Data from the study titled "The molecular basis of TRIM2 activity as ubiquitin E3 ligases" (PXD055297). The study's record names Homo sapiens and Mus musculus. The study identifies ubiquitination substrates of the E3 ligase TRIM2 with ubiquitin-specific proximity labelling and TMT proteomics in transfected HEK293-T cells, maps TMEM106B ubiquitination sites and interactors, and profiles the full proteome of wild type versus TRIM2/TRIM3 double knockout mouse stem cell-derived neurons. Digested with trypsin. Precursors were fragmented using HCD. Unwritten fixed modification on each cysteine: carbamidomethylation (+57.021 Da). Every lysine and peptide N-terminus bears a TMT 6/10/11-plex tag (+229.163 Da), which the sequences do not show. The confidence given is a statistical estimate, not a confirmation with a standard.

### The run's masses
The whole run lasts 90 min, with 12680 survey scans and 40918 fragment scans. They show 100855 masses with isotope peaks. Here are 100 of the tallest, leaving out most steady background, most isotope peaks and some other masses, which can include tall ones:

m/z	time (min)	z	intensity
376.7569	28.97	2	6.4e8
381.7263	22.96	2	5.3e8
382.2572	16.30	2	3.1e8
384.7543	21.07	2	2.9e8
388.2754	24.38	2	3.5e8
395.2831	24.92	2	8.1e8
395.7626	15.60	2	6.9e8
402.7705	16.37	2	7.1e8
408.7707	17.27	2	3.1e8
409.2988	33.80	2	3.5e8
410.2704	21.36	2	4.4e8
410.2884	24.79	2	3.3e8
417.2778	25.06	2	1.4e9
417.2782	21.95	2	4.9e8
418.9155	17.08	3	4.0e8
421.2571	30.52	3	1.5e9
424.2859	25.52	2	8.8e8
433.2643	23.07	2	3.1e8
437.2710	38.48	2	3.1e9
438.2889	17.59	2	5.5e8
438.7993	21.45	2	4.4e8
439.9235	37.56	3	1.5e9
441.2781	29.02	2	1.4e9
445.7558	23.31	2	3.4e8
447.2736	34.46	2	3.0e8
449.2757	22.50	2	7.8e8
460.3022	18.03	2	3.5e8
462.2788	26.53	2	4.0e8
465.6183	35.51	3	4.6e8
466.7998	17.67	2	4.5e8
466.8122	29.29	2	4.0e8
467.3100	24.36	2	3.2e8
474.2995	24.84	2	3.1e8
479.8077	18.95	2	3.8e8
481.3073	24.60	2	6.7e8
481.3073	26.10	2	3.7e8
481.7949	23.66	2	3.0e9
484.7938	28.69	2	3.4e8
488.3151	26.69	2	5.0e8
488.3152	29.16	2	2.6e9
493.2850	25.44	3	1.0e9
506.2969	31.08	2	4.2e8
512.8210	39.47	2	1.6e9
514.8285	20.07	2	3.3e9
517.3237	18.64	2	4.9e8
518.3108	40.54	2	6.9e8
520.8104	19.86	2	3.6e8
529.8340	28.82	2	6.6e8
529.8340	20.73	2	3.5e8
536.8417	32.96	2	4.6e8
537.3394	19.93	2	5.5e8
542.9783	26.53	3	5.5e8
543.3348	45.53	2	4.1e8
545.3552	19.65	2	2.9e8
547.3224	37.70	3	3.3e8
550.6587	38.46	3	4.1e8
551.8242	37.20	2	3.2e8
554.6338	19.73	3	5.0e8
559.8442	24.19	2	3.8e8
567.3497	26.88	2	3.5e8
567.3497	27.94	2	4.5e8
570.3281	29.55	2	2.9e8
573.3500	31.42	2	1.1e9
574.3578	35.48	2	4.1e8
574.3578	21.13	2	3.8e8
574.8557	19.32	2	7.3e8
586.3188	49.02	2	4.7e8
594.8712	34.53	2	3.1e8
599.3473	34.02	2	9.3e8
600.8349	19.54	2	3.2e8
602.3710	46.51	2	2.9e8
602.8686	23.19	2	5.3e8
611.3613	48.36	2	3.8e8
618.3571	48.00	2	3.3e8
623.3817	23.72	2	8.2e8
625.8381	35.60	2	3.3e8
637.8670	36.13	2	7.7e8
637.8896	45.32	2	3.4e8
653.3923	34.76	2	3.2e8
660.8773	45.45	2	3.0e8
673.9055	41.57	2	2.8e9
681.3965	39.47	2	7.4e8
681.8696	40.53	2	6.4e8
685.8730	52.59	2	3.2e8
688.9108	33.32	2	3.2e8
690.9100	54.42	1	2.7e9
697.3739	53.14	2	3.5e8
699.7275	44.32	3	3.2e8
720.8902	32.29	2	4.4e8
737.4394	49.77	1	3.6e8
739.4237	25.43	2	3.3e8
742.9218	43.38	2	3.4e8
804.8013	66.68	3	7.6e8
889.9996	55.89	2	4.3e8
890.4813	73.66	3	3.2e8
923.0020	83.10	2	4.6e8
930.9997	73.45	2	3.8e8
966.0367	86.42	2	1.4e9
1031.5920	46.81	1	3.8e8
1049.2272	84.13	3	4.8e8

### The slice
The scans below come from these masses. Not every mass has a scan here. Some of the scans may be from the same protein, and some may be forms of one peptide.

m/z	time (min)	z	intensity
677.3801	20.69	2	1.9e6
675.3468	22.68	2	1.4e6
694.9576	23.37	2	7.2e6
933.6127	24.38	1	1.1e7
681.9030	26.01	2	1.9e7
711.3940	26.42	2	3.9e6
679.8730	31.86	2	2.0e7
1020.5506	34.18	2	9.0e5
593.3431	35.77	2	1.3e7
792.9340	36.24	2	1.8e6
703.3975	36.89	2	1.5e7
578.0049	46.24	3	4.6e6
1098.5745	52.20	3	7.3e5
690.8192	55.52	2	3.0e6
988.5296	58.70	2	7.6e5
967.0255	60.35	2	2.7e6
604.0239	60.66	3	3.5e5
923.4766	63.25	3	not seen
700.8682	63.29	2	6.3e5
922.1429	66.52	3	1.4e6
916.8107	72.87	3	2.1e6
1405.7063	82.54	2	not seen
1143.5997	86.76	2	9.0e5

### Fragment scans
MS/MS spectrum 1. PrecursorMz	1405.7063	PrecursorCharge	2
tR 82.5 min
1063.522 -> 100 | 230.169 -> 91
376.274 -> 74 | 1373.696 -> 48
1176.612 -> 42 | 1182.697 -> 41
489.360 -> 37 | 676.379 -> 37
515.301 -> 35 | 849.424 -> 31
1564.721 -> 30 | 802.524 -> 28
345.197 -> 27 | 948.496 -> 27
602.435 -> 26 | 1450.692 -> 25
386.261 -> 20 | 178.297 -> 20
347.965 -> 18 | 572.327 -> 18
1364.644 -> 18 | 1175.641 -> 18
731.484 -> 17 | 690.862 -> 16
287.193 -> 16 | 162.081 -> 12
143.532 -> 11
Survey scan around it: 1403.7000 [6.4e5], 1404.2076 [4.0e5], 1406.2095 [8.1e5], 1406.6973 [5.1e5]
Best candidate: GVEGSW[Trp->Kynurenin]VDICNNPAM[Oxidation]EAEILK
Probability correct: 0.85
Lower-ranked matches: something unlisted, 0.15
Identified fragments:
mz,ion
376.274,y1
489.360,y2
602.435,y3
731.484,y4
802.524,y5
287.193,b1
386.261,b2
515.301,b3
572.327,b4
849.424,b6
948.496,b7
1063.522,b8
1176.612,b9
1450.692,b11
1564.721,b12
1182.697,y9-CH4SO
230.169,intact tag

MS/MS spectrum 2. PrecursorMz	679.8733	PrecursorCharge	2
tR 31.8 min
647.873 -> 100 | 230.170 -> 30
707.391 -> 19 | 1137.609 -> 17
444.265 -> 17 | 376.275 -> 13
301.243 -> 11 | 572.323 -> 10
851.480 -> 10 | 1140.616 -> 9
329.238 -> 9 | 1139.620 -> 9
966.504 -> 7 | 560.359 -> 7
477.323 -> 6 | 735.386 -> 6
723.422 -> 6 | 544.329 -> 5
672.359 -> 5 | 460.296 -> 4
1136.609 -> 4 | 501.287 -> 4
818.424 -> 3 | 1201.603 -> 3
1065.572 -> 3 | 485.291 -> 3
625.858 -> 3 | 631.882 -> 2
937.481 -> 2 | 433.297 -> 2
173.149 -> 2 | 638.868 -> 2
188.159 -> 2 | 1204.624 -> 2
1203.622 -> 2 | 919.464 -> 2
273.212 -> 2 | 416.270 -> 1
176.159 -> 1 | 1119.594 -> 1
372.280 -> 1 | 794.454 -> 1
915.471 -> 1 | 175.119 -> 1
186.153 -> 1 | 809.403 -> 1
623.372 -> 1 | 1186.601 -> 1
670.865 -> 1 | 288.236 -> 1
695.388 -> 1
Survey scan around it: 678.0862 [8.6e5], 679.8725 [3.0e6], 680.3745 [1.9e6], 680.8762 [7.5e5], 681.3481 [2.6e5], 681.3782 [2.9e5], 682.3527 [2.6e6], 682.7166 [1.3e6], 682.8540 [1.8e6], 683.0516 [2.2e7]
Best candidate: VDGAYM[Oxidation]TK
Probability correct: 0.99
Identified fragments:
mz,ion
376.275,y1
477.323,y2
915.471,y6
329.238,b1
444.265,b2
501.287,b3
572.323,b4
735.386,b5
460.296,y2-NH3
560.359,y3-CH4SO
723.422,y4-CH4SO
851.480,y6-CH4SO
966.504,y7-CH4SO
818.424,b6-CH4SO
301.243,a1
416.270,a2
544.329,a4
707.391,a5
647.873,precursor-CH4SO(2+)
670.865,precursor-H2O(2+)
230.170,intact tag

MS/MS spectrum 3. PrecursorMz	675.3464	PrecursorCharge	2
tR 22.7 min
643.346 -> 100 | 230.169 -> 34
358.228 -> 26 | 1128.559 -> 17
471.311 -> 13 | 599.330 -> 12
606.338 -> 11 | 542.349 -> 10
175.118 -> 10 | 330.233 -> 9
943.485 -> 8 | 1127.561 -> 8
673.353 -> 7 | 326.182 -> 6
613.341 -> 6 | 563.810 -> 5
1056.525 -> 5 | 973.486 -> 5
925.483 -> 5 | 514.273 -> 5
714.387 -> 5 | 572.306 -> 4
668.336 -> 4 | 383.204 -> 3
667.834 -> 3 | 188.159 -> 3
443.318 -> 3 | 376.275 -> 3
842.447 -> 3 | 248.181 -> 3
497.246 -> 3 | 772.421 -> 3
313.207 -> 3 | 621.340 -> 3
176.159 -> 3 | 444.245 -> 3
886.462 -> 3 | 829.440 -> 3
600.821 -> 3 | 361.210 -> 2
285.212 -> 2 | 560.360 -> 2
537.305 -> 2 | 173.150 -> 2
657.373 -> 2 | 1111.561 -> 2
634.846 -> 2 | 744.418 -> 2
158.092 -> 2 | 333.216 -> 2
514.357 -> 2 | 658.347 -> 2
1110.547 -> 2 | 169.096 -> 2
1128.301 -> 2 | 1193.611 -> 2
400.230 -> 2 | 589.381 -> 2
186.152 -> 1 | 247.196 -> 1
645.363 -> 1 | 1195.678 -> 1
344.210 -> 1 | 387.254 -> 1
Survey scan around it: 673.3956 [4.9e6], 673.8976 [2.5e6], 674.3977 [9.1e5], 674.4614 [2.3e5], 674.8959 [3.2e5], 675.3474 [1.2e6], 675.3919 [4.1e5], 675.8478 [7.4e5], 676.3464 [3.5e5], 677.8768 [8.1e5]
Best candidate: M[Oxidation]MQTVGGGPAR
Probability correct: 0.65
Lower-ranked matches: MM[Oxidation]QTVGGGPAR, 0.25
The fragments leave the site open.
Identified fragments (best match):
mz,ion
175.118,y1
400.230,y4
514.273,y6
613.341,y7
714.387,y8
842.447,y9
973.486,y10
158.092,y1-NH3
326.182,y3-NH3
383.204,y4-NH3
497.246,y6-NH3
444.245,b2-CH4SO
572.306,b3-CH4SO
673.353,b4-CH4SO
772.421,b5-CH4SO
829.440,b6-CH4SO
886.462,b7-CH4SO
943.485,b8-CH4SO
643.346,precursor-CH4SO(2+)
230.169,intact tag

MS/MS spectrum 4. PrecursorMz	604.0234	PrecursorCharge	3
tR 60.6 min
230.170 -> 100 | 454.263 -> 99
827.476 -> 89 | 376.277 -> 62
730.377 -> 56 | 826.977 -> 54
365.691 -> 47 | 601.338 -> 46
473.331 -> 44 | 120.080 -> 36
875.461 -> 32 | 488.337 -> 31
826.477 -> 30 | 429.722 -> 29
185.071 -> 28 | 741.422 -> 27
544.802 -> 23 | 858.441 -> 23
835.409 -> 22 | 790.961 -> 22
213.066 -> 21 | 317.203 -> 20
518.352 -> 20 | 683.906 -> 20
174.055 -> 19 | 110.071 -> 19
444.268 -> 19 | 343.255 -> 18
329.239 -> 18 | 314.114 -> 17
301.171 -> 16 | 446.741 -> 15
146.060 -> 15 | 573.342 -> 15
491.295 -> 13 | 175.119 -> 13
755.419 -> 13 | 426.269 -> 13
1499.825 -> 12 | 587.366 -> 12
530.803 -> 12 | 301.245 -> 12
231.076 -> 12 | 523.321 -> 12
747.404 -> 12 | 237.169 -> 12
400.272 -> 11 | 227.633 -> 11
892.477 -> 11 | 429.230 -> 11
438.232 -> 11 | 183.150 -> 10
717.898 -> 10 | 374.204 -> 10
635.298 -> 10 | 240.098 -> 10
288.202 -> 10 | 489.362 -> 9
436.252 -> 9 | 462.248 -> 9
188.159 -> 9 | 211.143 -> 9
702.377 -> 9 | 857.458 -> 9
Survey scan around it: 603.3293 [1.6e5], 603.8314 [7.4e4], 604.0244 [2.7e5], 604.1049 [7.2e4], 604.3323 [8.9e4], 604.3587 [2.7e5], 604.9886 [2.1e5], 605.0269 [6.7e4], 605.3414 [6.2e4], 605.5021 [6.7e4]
Best candidate: VDFEDEIKK
Probability correct: 0.85
Lower-ranked matches: something unlisted, 0.15
Identified fragments:
mz,ion
376.277,y1
488.337,y4(2+)
683.906,y7(2+)
741.422,y8(2+)
329.239,b1
444.268,b2
835.409,b5
717.898,b8(2+)
702.377,b4-H2O
301.245,a1
120.080,F immonium
230.170,intact tag

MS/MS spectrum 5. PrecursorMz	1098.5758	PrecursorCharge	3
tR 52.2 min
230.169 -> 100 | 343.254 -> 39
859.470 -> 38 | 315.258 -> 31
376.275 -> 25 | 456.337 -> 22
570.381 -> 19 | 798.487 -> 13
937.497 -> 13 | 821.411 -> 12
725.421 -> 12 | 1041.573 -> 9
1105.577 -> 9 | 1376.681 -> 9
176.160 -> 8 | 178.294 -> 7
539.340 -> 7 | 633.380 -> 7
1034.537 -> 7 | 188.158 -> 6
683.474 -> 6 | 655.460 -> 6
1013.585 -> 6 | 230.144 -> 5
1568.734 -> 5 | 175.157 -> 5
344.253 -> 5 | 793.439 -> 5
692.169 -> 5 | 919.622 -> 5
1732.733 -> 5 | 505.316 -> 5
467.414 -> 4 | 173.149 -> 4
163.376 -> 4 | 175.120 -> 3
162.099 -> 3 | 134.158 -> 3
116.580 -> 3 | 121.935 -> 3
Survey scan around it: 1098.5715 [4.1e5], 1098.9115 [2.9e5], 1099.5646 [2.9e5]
Best candidate: IINLDNESQTTSSSNNEKPEQEK as its M+1 isotope
Probability correct: 0.85
Lower-ranked matches: something unlisted, 0.15
Identified fragments:
mz,ion
376.275,y1
505.316,y2
633.380,y3
859.470,y5
343.254,b1
456.337,b2
570.381,b3
798.487,b5
1041.573,b7
315.258,a1
1013.585,a7
230.169,intact tag

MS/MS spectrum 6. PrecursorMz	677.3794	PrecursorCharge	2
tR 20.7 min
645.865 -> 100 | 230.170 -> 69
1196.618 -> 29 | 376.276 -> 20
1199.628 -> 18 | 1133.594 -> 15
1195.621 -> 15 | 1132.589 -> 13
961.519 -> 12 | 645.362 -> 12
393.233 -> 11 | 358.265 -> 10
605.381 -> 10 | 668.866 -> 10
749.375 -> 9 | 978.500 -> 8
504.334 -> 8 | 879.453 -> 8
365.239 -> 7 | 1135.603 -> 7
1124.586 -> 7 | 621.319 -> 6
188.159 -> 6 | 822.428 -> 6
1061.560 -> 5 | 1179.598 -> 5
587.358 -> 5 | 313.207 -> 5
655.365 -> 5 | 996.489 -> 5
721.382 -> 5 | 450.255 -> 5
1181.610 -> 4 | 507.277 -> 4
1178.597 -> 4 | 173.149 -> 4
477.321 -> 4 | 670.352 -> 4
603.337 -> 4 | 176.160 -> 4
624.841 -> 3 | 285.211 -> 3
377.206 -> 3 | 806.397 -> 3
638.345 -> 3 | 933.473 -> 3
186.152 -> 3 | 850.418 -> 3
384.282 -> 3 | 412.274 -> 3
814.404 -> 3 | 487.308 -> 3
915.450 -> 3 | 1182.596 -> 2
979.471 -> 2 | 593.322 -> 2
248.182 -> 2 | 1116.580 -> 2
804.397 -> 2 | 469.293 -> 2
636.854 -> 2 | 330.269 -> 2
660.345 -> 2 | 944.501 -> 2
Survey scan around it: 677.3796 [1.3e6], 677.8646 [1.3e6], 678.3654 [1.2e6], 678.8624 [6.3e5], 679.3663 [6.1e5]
Best candidate: YGGNQTQK
Probability correct: 0.99
Identified fragments:
mz,ion
376.276,y1
504.334,y2
605.381,y3
961.519,y7
393.233,b1
450.255,b2
507.277,b3
621.319,b4
749.375,b5
850.418,b6
358.265,y1-H2O
487.308,y2-NH3
944.501,y7-NH3
365.239,a1
593.322,a4
721.382,a5
822.428,a6
668.866,precursor-NH3(2+)
230.170,intact tag

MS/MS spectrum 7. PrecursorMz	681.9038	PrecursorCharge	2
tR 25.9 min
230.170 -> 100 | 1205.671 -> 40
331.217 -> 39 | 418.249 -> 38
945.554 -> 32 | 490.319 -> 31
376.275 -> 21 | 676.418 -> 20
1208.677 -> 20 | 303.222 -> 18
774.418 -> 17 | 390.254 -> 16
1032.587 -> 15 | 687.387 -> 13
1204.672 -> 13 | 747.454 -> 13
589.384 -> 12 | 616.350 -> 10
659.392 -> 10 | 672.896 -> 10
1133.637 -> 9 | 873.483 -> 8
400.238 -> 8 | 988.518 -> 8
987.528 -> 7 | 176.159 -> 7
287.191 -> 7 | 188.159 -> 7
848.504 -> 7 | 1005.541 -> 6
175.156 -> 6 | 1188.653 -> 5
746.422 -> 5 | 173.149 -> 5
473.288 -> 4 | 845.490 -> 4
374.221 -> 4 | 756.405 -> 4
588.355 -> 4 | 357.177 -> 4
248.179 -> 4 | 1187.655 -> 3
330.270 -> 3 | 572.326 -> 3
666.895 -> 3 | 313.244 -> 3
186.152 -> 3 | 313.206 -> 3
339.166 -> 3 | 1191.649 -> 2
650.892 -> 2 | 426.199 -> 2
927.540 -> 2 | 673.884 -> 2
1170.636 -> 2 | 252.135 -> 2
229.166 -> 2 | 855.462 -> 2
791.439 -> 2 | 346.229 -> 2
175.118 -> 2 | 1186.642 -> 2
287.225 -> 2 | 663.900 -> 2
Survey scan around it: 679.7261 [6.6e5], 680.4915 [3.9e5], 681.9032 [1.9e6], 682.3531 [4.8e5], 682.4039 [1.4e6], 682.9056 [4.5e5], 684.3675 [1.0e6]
Best candidate: TSPTASVNK
Probability correct: 0.99
Identified fragments:
mz,ion
376.275,y1
490.319,y2
589.384,y3
676.418,y4
747.454,y5
848.504,y6
945.554,y7
1032.587,y8
331.217,b1
418.249,b2
616.350,b4
687.387,b5
774.418,b6
873.483,b7
987.528,b8
659.392,y4-NH3
927.540,y7-H2O
400.238,b2-H2O
756.405,b6-H2O
303.222,a1
390.254,a2
588.355,a4
746.422,a6
845.490,a7
672.896,precursor-H2O(2+)
357.177,int. SPTA
230.170,intact tag

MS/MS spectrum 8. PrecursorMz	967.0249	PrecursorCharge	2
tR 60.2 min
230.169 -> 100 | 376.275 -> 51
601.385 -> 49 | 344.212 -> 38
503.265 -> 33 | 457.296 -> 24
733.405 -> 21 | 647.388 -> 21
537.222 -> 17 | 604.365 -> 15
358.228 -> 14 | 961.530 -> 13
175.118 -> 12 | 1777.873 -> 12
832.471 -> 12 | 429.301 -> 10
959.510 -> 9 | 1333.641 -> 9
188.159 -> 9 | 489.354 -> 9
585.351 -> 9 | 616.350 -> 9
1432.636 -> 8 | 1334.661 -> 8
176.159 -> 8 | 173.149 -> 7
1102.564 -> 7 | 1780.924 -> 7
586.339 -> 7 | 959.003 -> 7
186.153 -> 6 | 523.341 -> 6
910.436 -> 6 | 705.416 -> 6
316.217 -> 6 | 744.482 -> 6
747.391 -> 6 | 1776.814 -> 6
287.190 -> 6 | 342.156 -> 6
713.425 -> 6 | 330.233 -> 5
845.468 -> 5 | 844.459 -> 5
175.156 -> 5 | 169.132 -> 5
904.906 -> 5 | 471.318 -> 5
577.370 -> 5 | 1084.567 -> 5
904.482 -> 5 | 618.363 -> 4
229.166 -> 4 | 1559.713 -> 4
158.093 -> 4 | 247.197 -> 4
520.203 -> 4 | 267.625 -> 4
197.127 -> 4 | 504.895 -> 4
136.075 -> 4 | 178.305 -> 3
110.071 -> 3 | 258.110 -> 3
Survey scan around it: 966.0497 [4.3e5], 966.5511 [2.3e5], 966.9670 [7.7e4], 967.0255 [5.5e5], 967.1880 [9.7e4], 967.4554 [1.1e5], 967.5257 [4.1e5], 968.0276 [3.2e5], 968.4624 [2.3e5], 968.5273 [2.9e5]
Best candidate: NLFEVQENEPQK
Probability correct: 0.99
Identified fragments:
mz,ion
376.275,y1
601.385,y3
344.212,b1
457.296,b2
604.365,b3
733.405,b4
832.471,b5
316.217,a1
429.301,a2
705.416,a4
230.169,intact tag

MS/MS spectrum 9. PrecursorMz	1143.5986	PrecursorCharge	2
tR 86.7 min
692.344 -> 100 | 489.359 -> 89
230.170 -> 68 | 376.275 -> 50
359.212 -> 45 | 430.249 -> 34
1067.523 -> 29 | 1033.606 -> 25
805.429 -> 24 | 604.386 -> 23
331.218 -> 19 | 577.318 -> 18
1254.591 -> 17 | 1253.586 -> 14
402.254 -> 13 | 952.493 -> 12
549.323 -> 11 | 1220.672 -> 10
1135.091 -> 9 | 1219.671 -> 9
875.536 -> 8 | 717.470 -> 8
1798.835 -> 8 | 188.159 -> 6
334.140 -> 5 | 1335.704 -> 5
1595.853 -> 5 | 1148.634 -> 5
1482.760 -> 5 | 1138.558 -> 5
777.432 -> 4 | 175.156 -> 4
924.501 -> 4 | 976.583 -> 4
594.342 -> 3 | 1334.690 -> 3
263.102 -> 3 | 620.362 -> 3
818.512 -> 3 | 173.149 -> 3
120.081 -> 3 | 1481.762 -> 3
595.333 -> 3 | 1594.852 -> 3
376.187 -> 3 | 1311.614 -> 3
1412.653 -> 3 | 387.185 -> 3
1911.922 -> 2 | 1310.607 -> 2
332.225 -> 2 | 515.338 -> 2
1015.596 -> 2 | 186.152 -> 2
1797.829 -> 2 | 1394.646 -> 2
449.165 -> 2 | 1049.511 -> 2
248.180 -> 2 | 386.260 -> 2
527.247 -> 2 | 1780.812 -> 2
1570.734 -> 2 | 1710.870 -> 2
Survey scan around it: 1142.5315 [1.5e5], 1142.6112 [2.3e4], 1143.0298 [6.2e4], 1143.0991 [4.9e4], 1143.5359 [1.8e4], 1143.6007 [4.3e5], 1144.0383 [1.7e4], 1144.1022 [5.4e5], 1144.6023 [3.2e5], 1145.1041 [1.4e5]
Best candidate: EAFDLFDADGTGTIDIK
Probability correct: 0.99
Identified fragments:
mz,ion
376.275,y1
489.359,y2
604.386,y3
717.470,y4
818.512,y5
875.536,y6
976.583,y7
1033.606,y8
1148.634,y9
1219.671,y10
1334.690,y11
1481.762,y12
1594.852,y13
359.212,b1
430.249,b2
577.318,b3
692.344,b4
805.429,b5
952.493,b6
1067.523,b7
1138.558,b8
1253.586,b9
1310.607,b10
1797.829,b15
1015.596,y8-H2O
1049.511,b7-H2O
331.218,a1
402.254,a2
549.323,a3
777.432,a5
924.501,a6
1135.091,precursor-NH3(2+)
263.102,int. FD
334.140,int. AFD
376.187,int. FDL
387.185,int. GTID
449.165,int. FDAD
120.081,F immonium
230.170,intact tag
1220.672,y10 13C
1254.591,b9 13C
1311.614,b10 13C
1335.704,y11 13C
1482.760,y12 13C
1595.853,y13 13C

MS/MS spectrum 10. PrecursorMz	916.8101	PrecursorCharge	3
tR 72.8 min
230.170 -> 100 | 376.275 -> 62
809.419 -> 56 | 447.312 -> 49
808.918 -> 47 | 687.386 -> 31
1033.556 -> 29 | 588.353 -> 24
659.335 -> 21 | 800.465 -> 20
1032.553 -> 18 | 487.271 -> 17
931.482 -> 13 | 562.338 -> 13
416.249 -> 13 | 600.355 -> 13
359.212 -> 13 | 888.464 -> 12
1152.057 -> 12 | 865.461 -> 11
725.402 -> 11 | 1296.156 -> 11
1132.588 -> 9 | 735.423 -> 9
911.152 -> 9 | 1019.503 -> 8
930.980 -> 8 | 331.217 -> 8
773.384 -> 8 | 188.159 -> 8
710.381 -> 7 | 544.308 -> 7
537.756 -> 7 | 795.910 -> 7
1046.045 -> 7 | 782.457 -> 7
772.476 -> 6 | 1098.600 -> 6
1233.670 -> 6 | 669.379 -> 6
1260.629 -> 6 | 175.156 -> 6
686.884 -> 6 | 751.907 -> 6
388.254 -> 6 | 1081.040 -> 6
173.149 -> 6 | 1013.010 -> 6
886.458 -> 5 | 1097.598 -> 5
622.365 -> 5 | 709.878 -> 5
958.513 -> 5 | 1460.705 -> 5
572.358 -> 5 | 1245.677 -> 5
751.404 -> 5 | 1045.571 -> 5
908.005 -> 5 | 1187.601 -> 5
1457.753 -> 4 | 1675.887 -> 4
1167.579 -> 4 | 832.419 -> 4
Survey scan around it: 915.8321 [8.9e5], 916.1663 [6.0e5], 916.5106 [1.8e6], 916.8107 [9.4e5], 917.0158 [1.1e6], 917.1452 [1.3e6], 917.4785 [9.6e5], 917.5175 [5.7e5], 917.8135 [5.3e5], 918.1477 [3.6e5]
Best candidate: WQDNIKEEDIMYYDAK
Probability correct: 0.99
Identified fragments:
mz,ion
376.275,y1
447.312,y2
562.338,y3
725.402,y4
888.464,y5
1019.503,y6
1132.588,y7
416.249,b1
544.308,b2
659.335,b3
773.384,b4
886.458,b5
622.365,b6(2+)
686.884,b7(2+)
751.404,b8(2+)
808.918,b9(2+)
865.461,b10(2+)
930.980,b11(2+)
388.254,a1
230.170,intact tag
751.907,b8(2+) 13C
809.419,b9(2+) 13C
931.482,b11(2+) 13C

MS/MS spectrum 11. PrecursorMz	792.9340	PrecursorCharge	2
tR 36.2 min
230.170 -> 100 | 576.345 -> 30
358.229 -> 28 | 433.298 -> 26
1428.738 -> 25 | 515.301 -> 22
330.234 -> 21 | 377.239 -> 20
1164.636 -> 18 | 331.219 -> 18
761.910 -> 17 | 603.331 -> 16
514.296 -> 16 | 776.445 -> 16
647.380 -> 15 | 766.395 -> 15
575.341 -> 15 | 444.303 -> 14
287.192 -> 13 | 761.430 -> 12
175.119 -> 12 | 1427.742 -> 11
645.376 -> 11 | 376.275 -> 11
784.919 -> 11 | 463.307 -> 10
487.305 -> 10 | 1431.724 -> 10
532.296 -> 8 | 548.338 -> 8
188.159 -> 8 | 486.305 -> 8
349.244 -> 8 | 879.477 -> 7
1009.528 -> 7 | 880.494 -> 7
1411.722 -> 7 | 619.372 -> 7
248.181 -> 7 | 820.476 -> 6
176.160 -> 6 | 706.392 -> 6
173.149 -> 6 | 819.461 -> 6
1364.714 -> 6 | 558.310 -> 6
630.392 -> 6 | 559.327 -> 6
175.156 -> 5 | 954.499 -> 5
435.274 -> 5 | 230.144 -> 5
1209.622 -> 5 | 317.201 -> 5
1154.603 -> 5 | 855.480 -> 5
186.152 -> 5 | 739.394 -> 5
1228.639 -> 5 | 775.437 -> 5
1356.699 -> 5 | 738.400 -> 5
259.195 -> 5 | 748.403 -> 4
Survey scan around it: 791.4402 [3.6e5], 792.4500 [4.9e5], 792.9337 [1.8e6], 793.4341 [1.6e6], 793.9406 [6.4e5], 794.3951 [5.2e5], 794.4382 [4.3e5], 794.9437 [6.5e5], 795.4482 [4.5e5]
Best candidate: GASSAYLENSK
Probability correct: 0.99
Identified fragments:
mz,ion
376.275,y1
463.307,y2
706.392,y4
287.192,b1
358.229,b2
532.296,b4
603.331,b5
766.395,b6
879.477,b7
1209.622,y9-H2O
259.195,a1
330.234,a2
738.400,a6
230.170,intact tag

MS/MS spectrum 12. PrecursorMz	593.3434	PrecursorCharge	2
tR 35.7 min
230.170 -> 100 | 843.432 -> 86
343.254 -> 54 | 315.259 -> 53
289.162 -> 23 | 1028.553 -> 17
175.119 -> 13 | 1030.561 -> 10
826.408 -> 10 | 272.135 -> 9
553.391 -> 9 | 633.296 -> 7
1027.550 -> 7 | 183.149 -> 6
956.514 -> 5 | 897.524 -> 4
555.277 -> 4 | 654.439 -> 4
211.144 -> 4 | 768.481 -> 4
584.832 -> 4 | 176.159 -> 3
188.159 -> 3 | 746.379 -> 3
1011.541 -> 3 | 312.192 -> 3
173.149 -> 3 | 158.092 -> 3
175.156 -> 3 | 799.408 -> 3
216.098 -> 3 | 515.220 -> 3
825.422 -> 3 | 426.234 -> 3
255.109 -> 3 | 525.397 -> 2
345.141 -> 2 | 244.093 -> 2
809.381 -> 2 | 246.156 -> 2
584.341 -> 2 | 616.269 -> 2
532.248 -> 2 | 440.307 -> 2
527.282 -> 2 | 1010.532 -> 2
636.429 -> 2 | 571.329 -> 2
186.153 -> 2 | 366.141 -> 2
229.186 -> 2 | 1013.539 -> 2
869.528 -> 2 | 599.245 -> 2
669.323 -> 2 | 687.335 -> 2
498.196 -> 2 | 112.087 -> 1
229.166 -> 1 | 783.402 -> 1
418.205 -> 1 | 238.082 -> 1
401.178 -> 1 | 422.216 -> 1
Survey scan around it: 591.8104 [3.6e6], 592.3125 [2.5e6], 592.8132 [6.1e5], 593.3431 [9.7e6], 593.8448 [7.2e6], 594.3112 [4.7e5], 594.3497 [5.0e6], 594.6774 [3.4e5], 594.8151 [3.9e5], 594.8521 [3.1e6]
Best candidate: IPITNENR
Probability correct: 0.99
Identified fragments:
mz,ion
175.119,y1
289.162,y2
418.205,y3
532.248,y4
633.296,y5
746.379,y6
843.432,y7
422.216,y7(2+)
343.254,b1
440.307,b2
553.391,b3
654.439,b4
768.481,b5
897.524,b6
158.092,y1-NH3
272.135,y2-NH3
401.178,y3-NH3
515.220,y4-NH3
616.269,y5-NH3
825.422,y7-H2O
826.408,y7-NH3
636.429,b4-H2O
315.259,a1
525.397,a3
869.528,a6
584.341,precursor-H2O(2+)
584.832,precursor-NH3(2+)
183.149,int. PI-CO
211.144,int. PI
216.098,int. TN
244.093,int. NE
312.192,int. PIT
345.141,int. TNE
426.234,int. PITN
555.277,int. PITNE
669.323,int. PITNEN
112.087,R-NH3 immonium
230.170,intact tag

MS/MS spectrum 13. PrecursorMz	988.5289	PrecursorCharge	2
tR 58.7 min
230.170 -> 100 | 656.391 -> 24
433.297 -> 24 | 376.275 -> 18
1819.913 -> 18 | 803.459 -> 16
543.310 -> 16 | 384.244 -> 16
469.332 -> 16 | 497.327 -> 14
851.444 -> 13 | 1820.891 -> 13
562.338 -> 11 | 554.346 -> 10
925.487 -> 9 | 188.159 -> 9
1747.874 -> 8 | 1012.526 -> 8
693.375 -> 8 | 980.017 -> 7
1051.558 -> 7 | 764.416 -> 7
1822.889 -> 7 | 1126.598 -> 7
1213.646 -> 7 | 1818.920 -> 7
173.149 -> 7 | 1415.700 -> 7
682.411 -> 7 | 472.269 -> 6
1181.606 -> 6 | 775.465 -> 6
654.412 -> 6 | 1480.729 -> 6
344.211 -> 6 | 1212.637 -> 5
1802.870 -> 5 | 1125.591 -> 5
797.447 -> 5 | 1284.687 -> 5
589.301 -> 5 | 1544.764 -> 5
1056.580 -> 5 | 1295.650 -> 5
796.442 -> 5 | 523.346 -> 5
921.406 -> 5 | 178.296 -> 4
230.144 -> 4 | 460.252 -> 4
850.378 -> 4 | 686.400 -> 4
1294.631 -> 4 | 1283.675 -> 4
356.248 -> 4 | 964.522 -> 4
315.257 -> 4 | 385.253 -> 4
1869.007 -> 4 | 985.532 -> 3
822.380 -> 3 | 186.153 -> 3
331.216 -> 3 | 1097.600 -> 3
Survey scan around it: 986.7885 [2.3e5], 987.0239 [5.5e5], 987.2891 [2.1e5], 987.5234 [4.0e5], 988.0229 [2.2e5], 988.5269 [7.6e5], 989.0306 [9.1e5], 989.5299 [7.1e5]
Best candidate: PGLGQNESLSAMEGK
Probability correct: 0.99
Identified fragments:
mz,ion
376.275,y1
433.297,y2
562.338,y3
693.375,y4
764.416,y5
851.444,y6
964.522,y7
1051.558,y8
1294.631,y10
384.244,b2
497.327,b3
554.346,b4
682.411,b5
796.442,b6
925.487,b7
1012.526,b8
1125.591,b9
1212.637,b10
1283.675,b11
356.248,a2
469.332,a3
654.412,a5
980.017,precursor-NH3(2+)
230.170,intact tag
1126.598,b9 13C
1213.646,b10 13C
1284.687,b11 13C

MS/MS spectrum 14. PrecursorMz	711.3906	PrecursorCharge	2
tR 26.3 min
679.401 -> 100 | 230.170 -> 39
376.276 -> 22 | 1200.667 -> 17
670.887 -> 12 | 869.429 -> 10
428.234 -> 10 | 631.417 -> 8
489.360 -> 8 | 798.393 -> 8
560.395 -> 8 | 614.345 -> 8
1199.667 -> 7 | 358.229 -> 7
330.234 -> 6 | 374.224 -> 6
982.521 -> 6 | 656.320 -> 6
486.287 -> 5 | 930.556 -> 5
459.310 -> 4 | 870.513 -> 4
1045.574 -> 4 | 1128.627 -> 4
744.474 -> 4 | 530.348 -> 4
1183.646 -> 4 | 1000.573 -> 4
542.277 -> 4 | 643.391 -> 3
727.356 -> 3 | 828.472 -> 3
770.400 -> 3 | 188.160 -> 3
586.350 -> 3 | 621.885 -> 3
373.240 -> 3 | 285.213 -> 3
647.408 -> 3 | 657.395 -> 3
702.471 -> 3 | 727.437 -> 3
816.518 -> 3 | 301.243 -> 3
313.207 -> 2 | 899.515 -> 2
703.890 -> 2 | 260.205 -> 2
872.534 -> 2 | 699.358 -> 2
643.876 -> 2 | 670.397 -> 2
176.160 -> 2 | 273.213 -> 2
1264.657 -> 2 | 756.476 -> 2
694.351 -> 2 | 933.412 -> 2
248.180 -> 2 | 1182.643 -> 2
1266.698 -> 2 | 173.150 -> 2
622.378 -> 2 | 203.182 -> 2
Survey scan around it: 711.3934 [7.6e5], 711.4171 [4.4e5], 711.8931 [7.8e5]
Best candidate: M[Oxidation]DNNAAAIK
Probability correct: 0.90
Identified fragments:
mz,ion
376.276,y1
489.360,y2
560.395,y3
702.471,y5
816.518,y6
930.556,y7
1045.574,y8
428.234,b2-CH4SO
542.277,b3-CH4SO
656.320,b4-CH4SO
727.356,b5-CH4SO
798.393,b6-CH4SO
869.429,b7-CH4SO
982.521,b8-CH4SO
230.170,intact tag

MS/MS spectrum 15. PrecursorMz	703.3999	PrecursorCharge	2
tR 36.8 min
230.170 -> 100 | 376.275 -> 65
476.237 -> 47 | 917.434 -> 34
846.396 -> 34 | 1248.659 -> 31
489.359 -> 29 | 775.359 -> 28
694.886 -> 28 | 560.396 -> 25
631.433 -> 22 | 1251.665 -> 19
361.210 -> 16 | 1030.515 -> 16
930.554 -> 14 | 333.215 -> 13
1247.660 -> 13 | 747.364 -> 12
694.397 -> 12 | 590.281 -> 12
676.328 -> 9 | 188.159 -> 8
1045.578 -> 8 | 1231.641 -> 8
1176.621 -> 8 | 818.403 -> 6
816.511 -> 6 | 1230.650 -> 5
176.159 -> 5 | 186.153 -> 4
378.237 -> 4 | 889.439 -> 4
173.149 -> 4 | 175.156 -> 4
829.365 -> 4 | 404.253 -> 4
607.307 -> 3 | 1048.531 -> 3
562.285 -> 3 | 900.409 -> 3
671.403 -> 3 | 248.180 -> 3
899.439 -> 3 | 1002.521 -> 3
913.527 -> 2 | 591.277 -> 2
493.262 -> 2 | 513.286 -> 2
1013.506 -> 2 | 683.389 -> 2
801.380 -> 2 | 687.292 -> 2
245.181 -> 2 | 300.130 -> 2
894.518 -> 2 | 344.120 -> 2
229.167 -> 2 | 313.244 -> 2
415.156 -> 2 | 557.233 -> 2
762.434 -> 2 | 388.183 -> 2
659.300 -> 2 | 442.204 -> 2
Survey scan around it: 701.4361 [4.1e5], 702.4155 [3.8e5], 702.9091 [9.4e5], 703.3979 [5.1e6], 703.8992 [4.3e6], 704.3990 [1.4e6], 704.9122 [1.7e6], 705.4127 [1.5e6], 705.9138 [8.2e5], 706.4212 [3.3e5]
Compared with scan 14, the neutral mass is about 15.98 Da lighter. Recurring here: that scan's y1, y2, y3, y6, y7 and y8.
Best candidate: MDNNAAAIK
Probability correct: 0.99
Identified fragments:
mz,ion
376.275,y1
489.359,y2
560.396,y3
631.433,y4
816.511,y6
930.554,y7
1045.578,y8
361.210,b1
476.237,b2
590.281,b3
775.359,b5
846.396,b6
917.434,b7
1030.515,b8
913.527,y7-NH3
687.292,b4-NH3
829.365,b6-NH3
900.409,b7-NH3
333.215,a1
562.285,a3
747.364,a5
818.403,a6
889.439,a7
1002.521,a8
694.397,precursor-H2O(2+)
694.886,precursor-NH3(2+)
300.130,int. NNA
344.120,int. DNN
415.156,int. DNNA
230.170,intact tag

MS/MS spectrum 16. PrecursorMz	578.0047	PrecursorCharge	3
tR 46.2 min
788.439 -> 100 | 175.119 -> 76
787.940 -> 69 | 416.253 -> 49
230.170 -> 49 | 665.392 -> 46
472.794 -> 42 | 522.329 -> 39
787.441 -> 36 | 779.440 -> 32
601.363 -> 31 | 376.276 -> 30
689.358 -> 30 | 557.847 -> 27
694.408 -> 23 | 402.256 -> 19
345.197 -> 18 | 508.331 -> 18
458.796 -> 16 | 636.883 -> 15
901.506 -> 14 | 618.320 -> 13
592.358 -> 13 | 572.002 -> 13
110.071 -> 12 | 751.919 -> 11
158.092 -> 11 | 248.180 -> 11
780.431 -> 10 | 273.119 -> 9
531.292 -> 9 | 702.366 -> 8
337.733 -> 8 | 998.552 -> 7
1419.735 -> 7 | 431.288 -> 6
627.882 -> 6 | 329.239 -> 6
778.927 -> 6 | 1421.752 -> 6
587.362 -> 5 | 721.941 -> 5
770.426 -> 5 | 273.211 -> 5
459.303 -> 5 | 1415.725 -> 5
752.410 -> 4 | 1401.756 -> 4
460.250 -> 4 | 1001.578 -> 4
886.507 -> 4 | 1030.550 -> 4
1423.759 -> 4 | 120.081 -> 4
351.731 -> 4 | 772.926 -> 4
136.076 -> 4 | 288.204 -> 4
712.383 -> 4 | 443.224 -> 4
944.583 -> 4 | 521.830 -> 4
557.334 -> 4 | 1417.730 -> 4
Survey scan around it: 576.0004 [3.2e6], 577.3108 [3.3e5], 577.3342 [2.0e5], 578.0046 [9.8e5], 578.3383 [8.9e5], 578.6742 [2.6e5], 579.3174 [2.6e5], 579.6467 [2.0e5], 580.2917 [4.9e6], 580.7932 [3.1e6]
Best candidate: DKELVASAGLDR
Probability correct: 0.99
Identified fragments:
mz,ion
175.119,y1
460.250,y4
531.292,y5
618.320,y6
689.358,y7
901.506,y9
1030.550,y10
694.408,y11(2+)
345.197,b1
351.731,b2(2+)
416.253,b3(2+)
944.583,b4
472.794,b4(2+)
522.329,b5(2+)
557.847,b6(2+)
601.363,b7(2+)
636.883,b8(2+)
665.392,b9(2+)
721.941,b10(2+)
779.440,b11(2+)
158.092,y1-NH3
273.119,y2-NH3
443.224,y4-NH3
592.358,b7-H2O(2+)
627.882,b8-H2O(2+)
572.002,precursor-H2O(3+)
230.170,intact tag

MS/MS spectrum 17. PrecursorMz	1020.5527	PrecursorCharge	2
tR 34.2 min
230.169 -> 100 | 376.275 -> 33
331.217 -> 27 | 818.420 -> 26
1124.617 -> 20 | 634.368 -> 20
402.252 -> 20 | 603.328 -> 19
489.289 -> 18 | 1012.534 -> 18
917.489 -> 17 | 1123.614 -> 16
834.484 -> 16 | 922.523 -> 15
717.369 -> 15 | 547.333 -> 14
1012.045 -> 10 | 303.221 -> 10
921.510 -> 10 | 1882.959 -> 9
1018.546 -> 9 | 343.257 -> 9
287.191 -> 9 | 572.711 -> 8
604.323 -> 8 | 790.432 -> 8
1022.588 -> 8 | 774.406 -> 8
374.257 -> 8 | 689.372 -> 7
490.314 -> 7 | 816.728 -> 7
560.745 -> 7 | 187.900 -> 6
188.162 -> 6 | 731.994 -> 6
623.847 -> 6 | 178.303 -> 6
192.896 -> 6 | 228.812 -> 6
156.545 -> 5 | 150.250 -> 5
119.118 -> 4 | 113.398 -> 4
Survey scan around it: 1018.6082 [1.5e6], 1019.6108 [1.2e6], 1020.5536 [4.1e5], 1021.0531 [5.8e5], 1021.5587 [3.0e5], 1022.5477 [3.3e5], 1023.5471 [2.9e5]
Best candidate: TASNNTVTTSSLSGNK
Probability correct: 0.99
Identified fragments:
mz,ion
376.275,y1
490.314,y2
547.333,y3
634.368,y4
834.484,y6
921.510,y7
1123.614,y9
331.217,b1
402.252,b2
489.289,b3
603.328,b4
717.369,b5
818.420,b6
917.489,b7
1018.546,b8
303.221,a1
374.257,a2
689.372,a5
1012.045,precursor-NH3(2+)
230.169,intact tag
1124.617,y9 13C

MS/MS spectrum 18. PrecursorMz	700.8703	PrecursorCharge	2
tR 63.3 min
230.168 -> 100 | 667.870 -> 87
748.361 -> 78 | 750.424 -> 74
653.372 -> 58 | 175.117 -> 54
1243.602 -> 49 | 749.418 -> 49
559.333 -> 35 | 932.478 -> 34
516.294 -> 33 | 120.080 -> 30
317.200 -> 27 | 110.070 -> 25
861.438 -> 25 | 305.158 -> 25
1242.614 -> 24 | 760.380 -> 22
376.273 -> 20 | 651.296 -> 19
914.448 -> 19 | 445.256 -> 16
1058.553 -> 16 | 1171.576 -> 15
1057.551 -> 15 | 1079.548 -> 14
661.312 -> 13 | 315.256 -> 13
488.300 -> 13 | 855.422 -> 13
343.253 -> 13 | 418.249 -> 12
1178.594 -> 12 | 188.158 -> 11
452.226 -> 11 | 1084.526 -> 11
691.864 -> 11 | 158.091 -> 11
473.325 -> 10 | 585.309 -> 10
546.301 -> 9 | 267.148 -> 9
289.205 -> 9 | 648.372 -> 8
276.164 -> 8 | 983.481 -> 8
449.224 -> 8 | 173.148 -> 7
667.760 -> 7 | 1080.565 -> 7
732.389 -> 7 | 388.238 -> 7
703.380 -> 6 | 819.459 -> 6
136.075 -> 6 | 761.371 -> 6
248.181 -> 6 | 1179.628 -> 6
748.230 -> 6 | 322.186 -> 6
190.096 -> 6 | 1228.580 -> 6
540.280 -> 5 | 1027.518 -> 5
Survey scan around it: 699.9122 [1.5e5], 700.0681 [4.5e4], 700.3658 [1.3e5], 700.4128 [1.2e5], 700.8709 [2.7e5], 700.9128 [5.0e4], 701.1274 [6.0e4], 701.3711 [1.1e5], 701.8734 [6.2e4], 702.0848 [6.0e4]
Best candidate: STQSDLAFFR
Probability correct: 0.99
Identified fragments:
mz,ion
175.117,y1
322.186,y2
540.280,y4
653.372,y5
855.422,y7
983.481,y8
1084.526,y9
317.200,b1
418.249,b2
546.301,b3
748.361,b5
861.438,b6
932.478,b7
1079.548,b8
158.091,y1-NH3
305.158,y2-NH3
452.226,y3-NH3
289.205,a1
691.864,precursor-H2O(2+)
120.080,F immonium
230.168,intact tag

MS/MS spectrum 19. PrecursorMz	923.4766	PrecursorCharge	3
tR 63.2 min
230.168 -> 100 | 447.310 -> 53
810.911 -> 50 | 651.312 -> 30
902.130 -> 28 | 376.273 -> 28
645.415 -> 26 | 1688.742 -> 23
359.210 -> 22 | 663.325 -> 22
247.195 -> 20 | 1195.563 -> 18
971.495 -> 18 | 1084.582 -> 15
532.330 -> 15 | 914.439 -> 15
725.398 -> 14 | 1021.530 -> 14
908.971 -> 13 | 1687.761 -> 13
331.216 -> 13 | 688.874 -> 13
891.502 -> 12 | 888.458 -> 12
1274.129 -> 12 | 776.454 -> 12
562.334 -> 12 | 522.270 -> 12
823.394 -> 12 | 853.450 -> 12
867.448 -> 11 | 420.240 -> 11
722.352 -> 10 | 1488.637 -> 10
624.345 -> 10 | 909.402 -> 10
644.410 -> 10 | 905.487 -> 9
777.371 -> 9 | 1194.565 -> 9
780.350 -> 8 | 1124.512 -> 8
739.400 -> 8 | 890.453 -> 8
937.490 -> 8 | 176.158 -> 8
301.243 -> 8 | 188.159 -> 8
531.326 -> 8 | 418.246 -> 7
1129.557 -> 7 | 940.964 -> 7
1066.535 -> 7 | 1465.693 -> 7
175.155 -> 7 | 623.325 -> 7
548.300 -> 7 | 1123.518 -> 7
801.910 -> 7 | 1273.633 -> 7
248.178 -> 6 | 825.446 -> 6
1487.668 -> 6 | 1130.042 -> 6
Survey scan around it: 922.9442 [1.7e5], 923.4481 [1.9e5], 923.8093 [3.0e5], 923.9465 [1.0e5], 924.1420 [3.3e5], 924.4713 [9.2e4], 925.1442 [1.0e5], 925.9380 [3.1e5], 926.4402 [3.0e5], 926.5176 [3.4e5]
Relative to scan 10, this peptide measures about 20.00 Da heavier. Recurring here: that scan's y1, y2, y3, y4 and y5. Moved by the same mass, divided by the ion's charge: scan 10's b11(2+) to 940.964.
Best candidate: W[Trp->Kynurenin]QDNIKEEDIM[Oxidation]YYDAK
Probability correct: 0.90
Identified fragments:
mz,ion
376.273,y1
447.310,y2
562.334,y3
725.398,y4
888.458,y5
420.240,b1
548.300,b2
663.325,b3
777.371,b4
890.453,b5
624.345,b6(2+)
688.874,b7(2+)
810.911,b9(2+)
867.448,b10(2+)
940.964,b11(2+)
971.495,y6-CH4SO
1084.582,y7-CH4SO
801.910,b9-H2O(2+)
902.130,precursor-CH4SO(3+)
230.168,intact tag

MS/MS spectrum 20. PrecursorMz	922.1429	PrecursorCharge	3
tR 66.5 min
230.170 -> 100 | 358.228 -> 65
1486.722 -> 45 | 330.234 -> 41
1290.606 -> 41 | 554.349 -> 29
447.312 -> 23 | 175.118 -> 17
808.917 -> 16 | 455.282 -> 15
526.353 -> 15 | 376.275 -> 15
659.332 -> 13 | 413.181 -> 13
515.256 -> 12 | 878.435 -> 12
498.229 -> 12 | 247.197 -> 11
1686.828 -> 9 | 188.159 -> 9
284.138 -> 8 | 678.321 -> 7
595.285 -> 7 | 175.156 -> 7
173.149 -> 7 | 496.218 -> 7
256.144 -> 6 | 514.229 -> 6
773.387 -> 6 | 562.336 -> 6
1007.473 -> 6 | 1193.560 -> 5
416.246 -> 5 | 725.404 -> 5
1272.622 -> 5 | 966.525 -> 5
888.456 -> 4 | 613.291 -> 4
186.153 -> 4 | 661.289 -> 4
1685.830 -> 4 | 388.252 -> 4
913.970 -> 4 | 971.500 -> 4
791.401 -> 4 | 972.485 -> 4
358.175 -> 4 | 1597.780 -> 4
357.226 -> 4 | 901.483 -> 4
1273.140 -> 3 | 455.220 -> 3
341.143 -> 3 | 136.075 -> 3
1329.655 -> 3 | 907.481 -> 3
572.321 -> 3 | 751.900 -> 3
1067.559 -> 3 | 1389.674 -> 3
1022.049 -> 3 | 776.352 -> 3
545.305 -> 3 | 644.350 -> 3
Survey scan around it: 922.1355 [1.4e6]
Relative to scan 19, this peptide measures about 4.00 Da lighter. The peaks in common include scan 19's y1, y2, y3, y4 and y5. Shifted by that mass, divided by the ion's charge: that scan's b1 to 416.246, b3 to 659.332, b4 to 773.387, b9(2+) to 808.917.
Best candidate: WQDNIKEEDIM[Oxidation]YYDAK
Probability correct: 0.90
Identified fragments:
mz,ion
376.275,y1
447.312,y2
562.336,y3
725.404,y4
888.456,y5
416.246,b1
659.332,b3
773.387,b4
808.917,b9(2+)
545.305,y3-NH3
971.500,y6-CH4SO
388.252,a1
136.075,Y immonium
230.170,intact tag
Likely also present: QPVPWETVYPGADR, charge 2, m/z 922.48; its peaks: y1 175.118, b2 455.282, y5 515.256, b3 554.349, y6 678.321, y8 878.435, b6 966.525, y9 1007.473, y10 1193.560, y11 1290.606, y12 1389.674, y13 1486.722

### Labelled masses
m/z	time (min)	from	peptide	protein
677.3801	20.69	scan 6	YGGNQTQK	Fam169a
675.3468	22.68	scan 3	M[Oxidation]MQTVGGGPAR (site uncertain)	Znf521
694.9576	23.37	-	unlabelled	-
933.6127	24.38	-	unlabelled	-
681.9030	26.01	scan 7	TSPTASVNK	Fam169a
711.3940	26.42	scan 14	M[Oxidation]DNNAAAIK	Ube3a
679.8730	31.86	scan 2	VDGAYM[Oxidation]TK	KRT1 of Homo sapiens (or a close relative), a contaminant
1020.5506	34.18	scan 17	TASNNTVTTSSLSGNK	Wdr48
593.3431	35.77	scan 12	IPITNENR	Ube3a
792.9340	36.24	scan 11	GASSAYLENSK	Ube3a
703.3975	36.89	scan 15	MDNNAAAIK	Ube3a
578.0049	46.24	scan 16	DKELVASAGLDR	Wdr48
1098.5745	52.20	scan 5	IINLDNESQTTSSSNNEKPEQEK as its M+1 isotope	Wdr48
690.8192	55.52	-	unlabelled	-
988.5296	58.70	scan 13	PGLGQNESLSAMEGK	Znf521
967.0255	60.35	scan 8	NLFEVQENEPQK	Cacna2d2
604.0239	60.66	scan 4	VDFEDEIKK	Wdr48
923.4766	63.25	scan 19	W[Trp->Kynurenin]QDNIKEEDIM[Oxidation]YYDAK	Cacna2d2
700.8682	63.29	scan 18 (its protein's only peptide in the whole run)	STQSDLAFFR	Thap12 (rests on one peptide)
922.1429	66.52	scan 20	WQDNIKEEDIM[Oxidation]YYDAK	Cacna2d2
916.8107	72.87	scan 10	WQDNIKEEDIMYYDAK	Cacna2d2
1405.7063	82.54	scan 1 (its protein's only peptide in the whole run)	GVEGSW[Trp->Kynurenin]VDICNNPAM[Oxidation]EAEILK	Acsl4 (rests on one peptide)
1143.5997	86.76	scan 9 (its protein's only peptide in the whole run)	EAFDLFDADGTGTIDIK	Cetn2 (rests on one peptide)

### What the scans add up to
- Scans 3 and 13: 2 peptides of Zinc finger protein 521 (Znf521, Q6KAS7). These scans cover residues 619-629 and 1116-1130 of its 1311 residues.
- Scans 4, 5, 16 and 17: 4 peptides of WD repeat-containing protein 48 (Wdr48, Q8BH57). These scans cover residues 128-139, 153-168, 401-409 and 604-626 of its 676 residues.
- Scans 6 and 7: 2 peptides of Soluble lamin-associated protein of 75 kDa (Fam169a, Q5XG69). These scans cover residues 58-65 and 358-366 of its 665 residues.
- Scans 8, 10, 19 and 20: 2 peptides of Voltage-dependent calcium channel subunit alpha-2/delta-2 (Cacna2d2, Q6PHS9). These scans cover residues 106-117 and 153-168 of its 1154 residues.
- Scans 11, 12, 14 and 15: 3 peptides of Ubiquitin-protein ligase E3A (Ube3a, O08759). These scans cover residues 61-69, 89-99 and 698-705 of its 870 residues.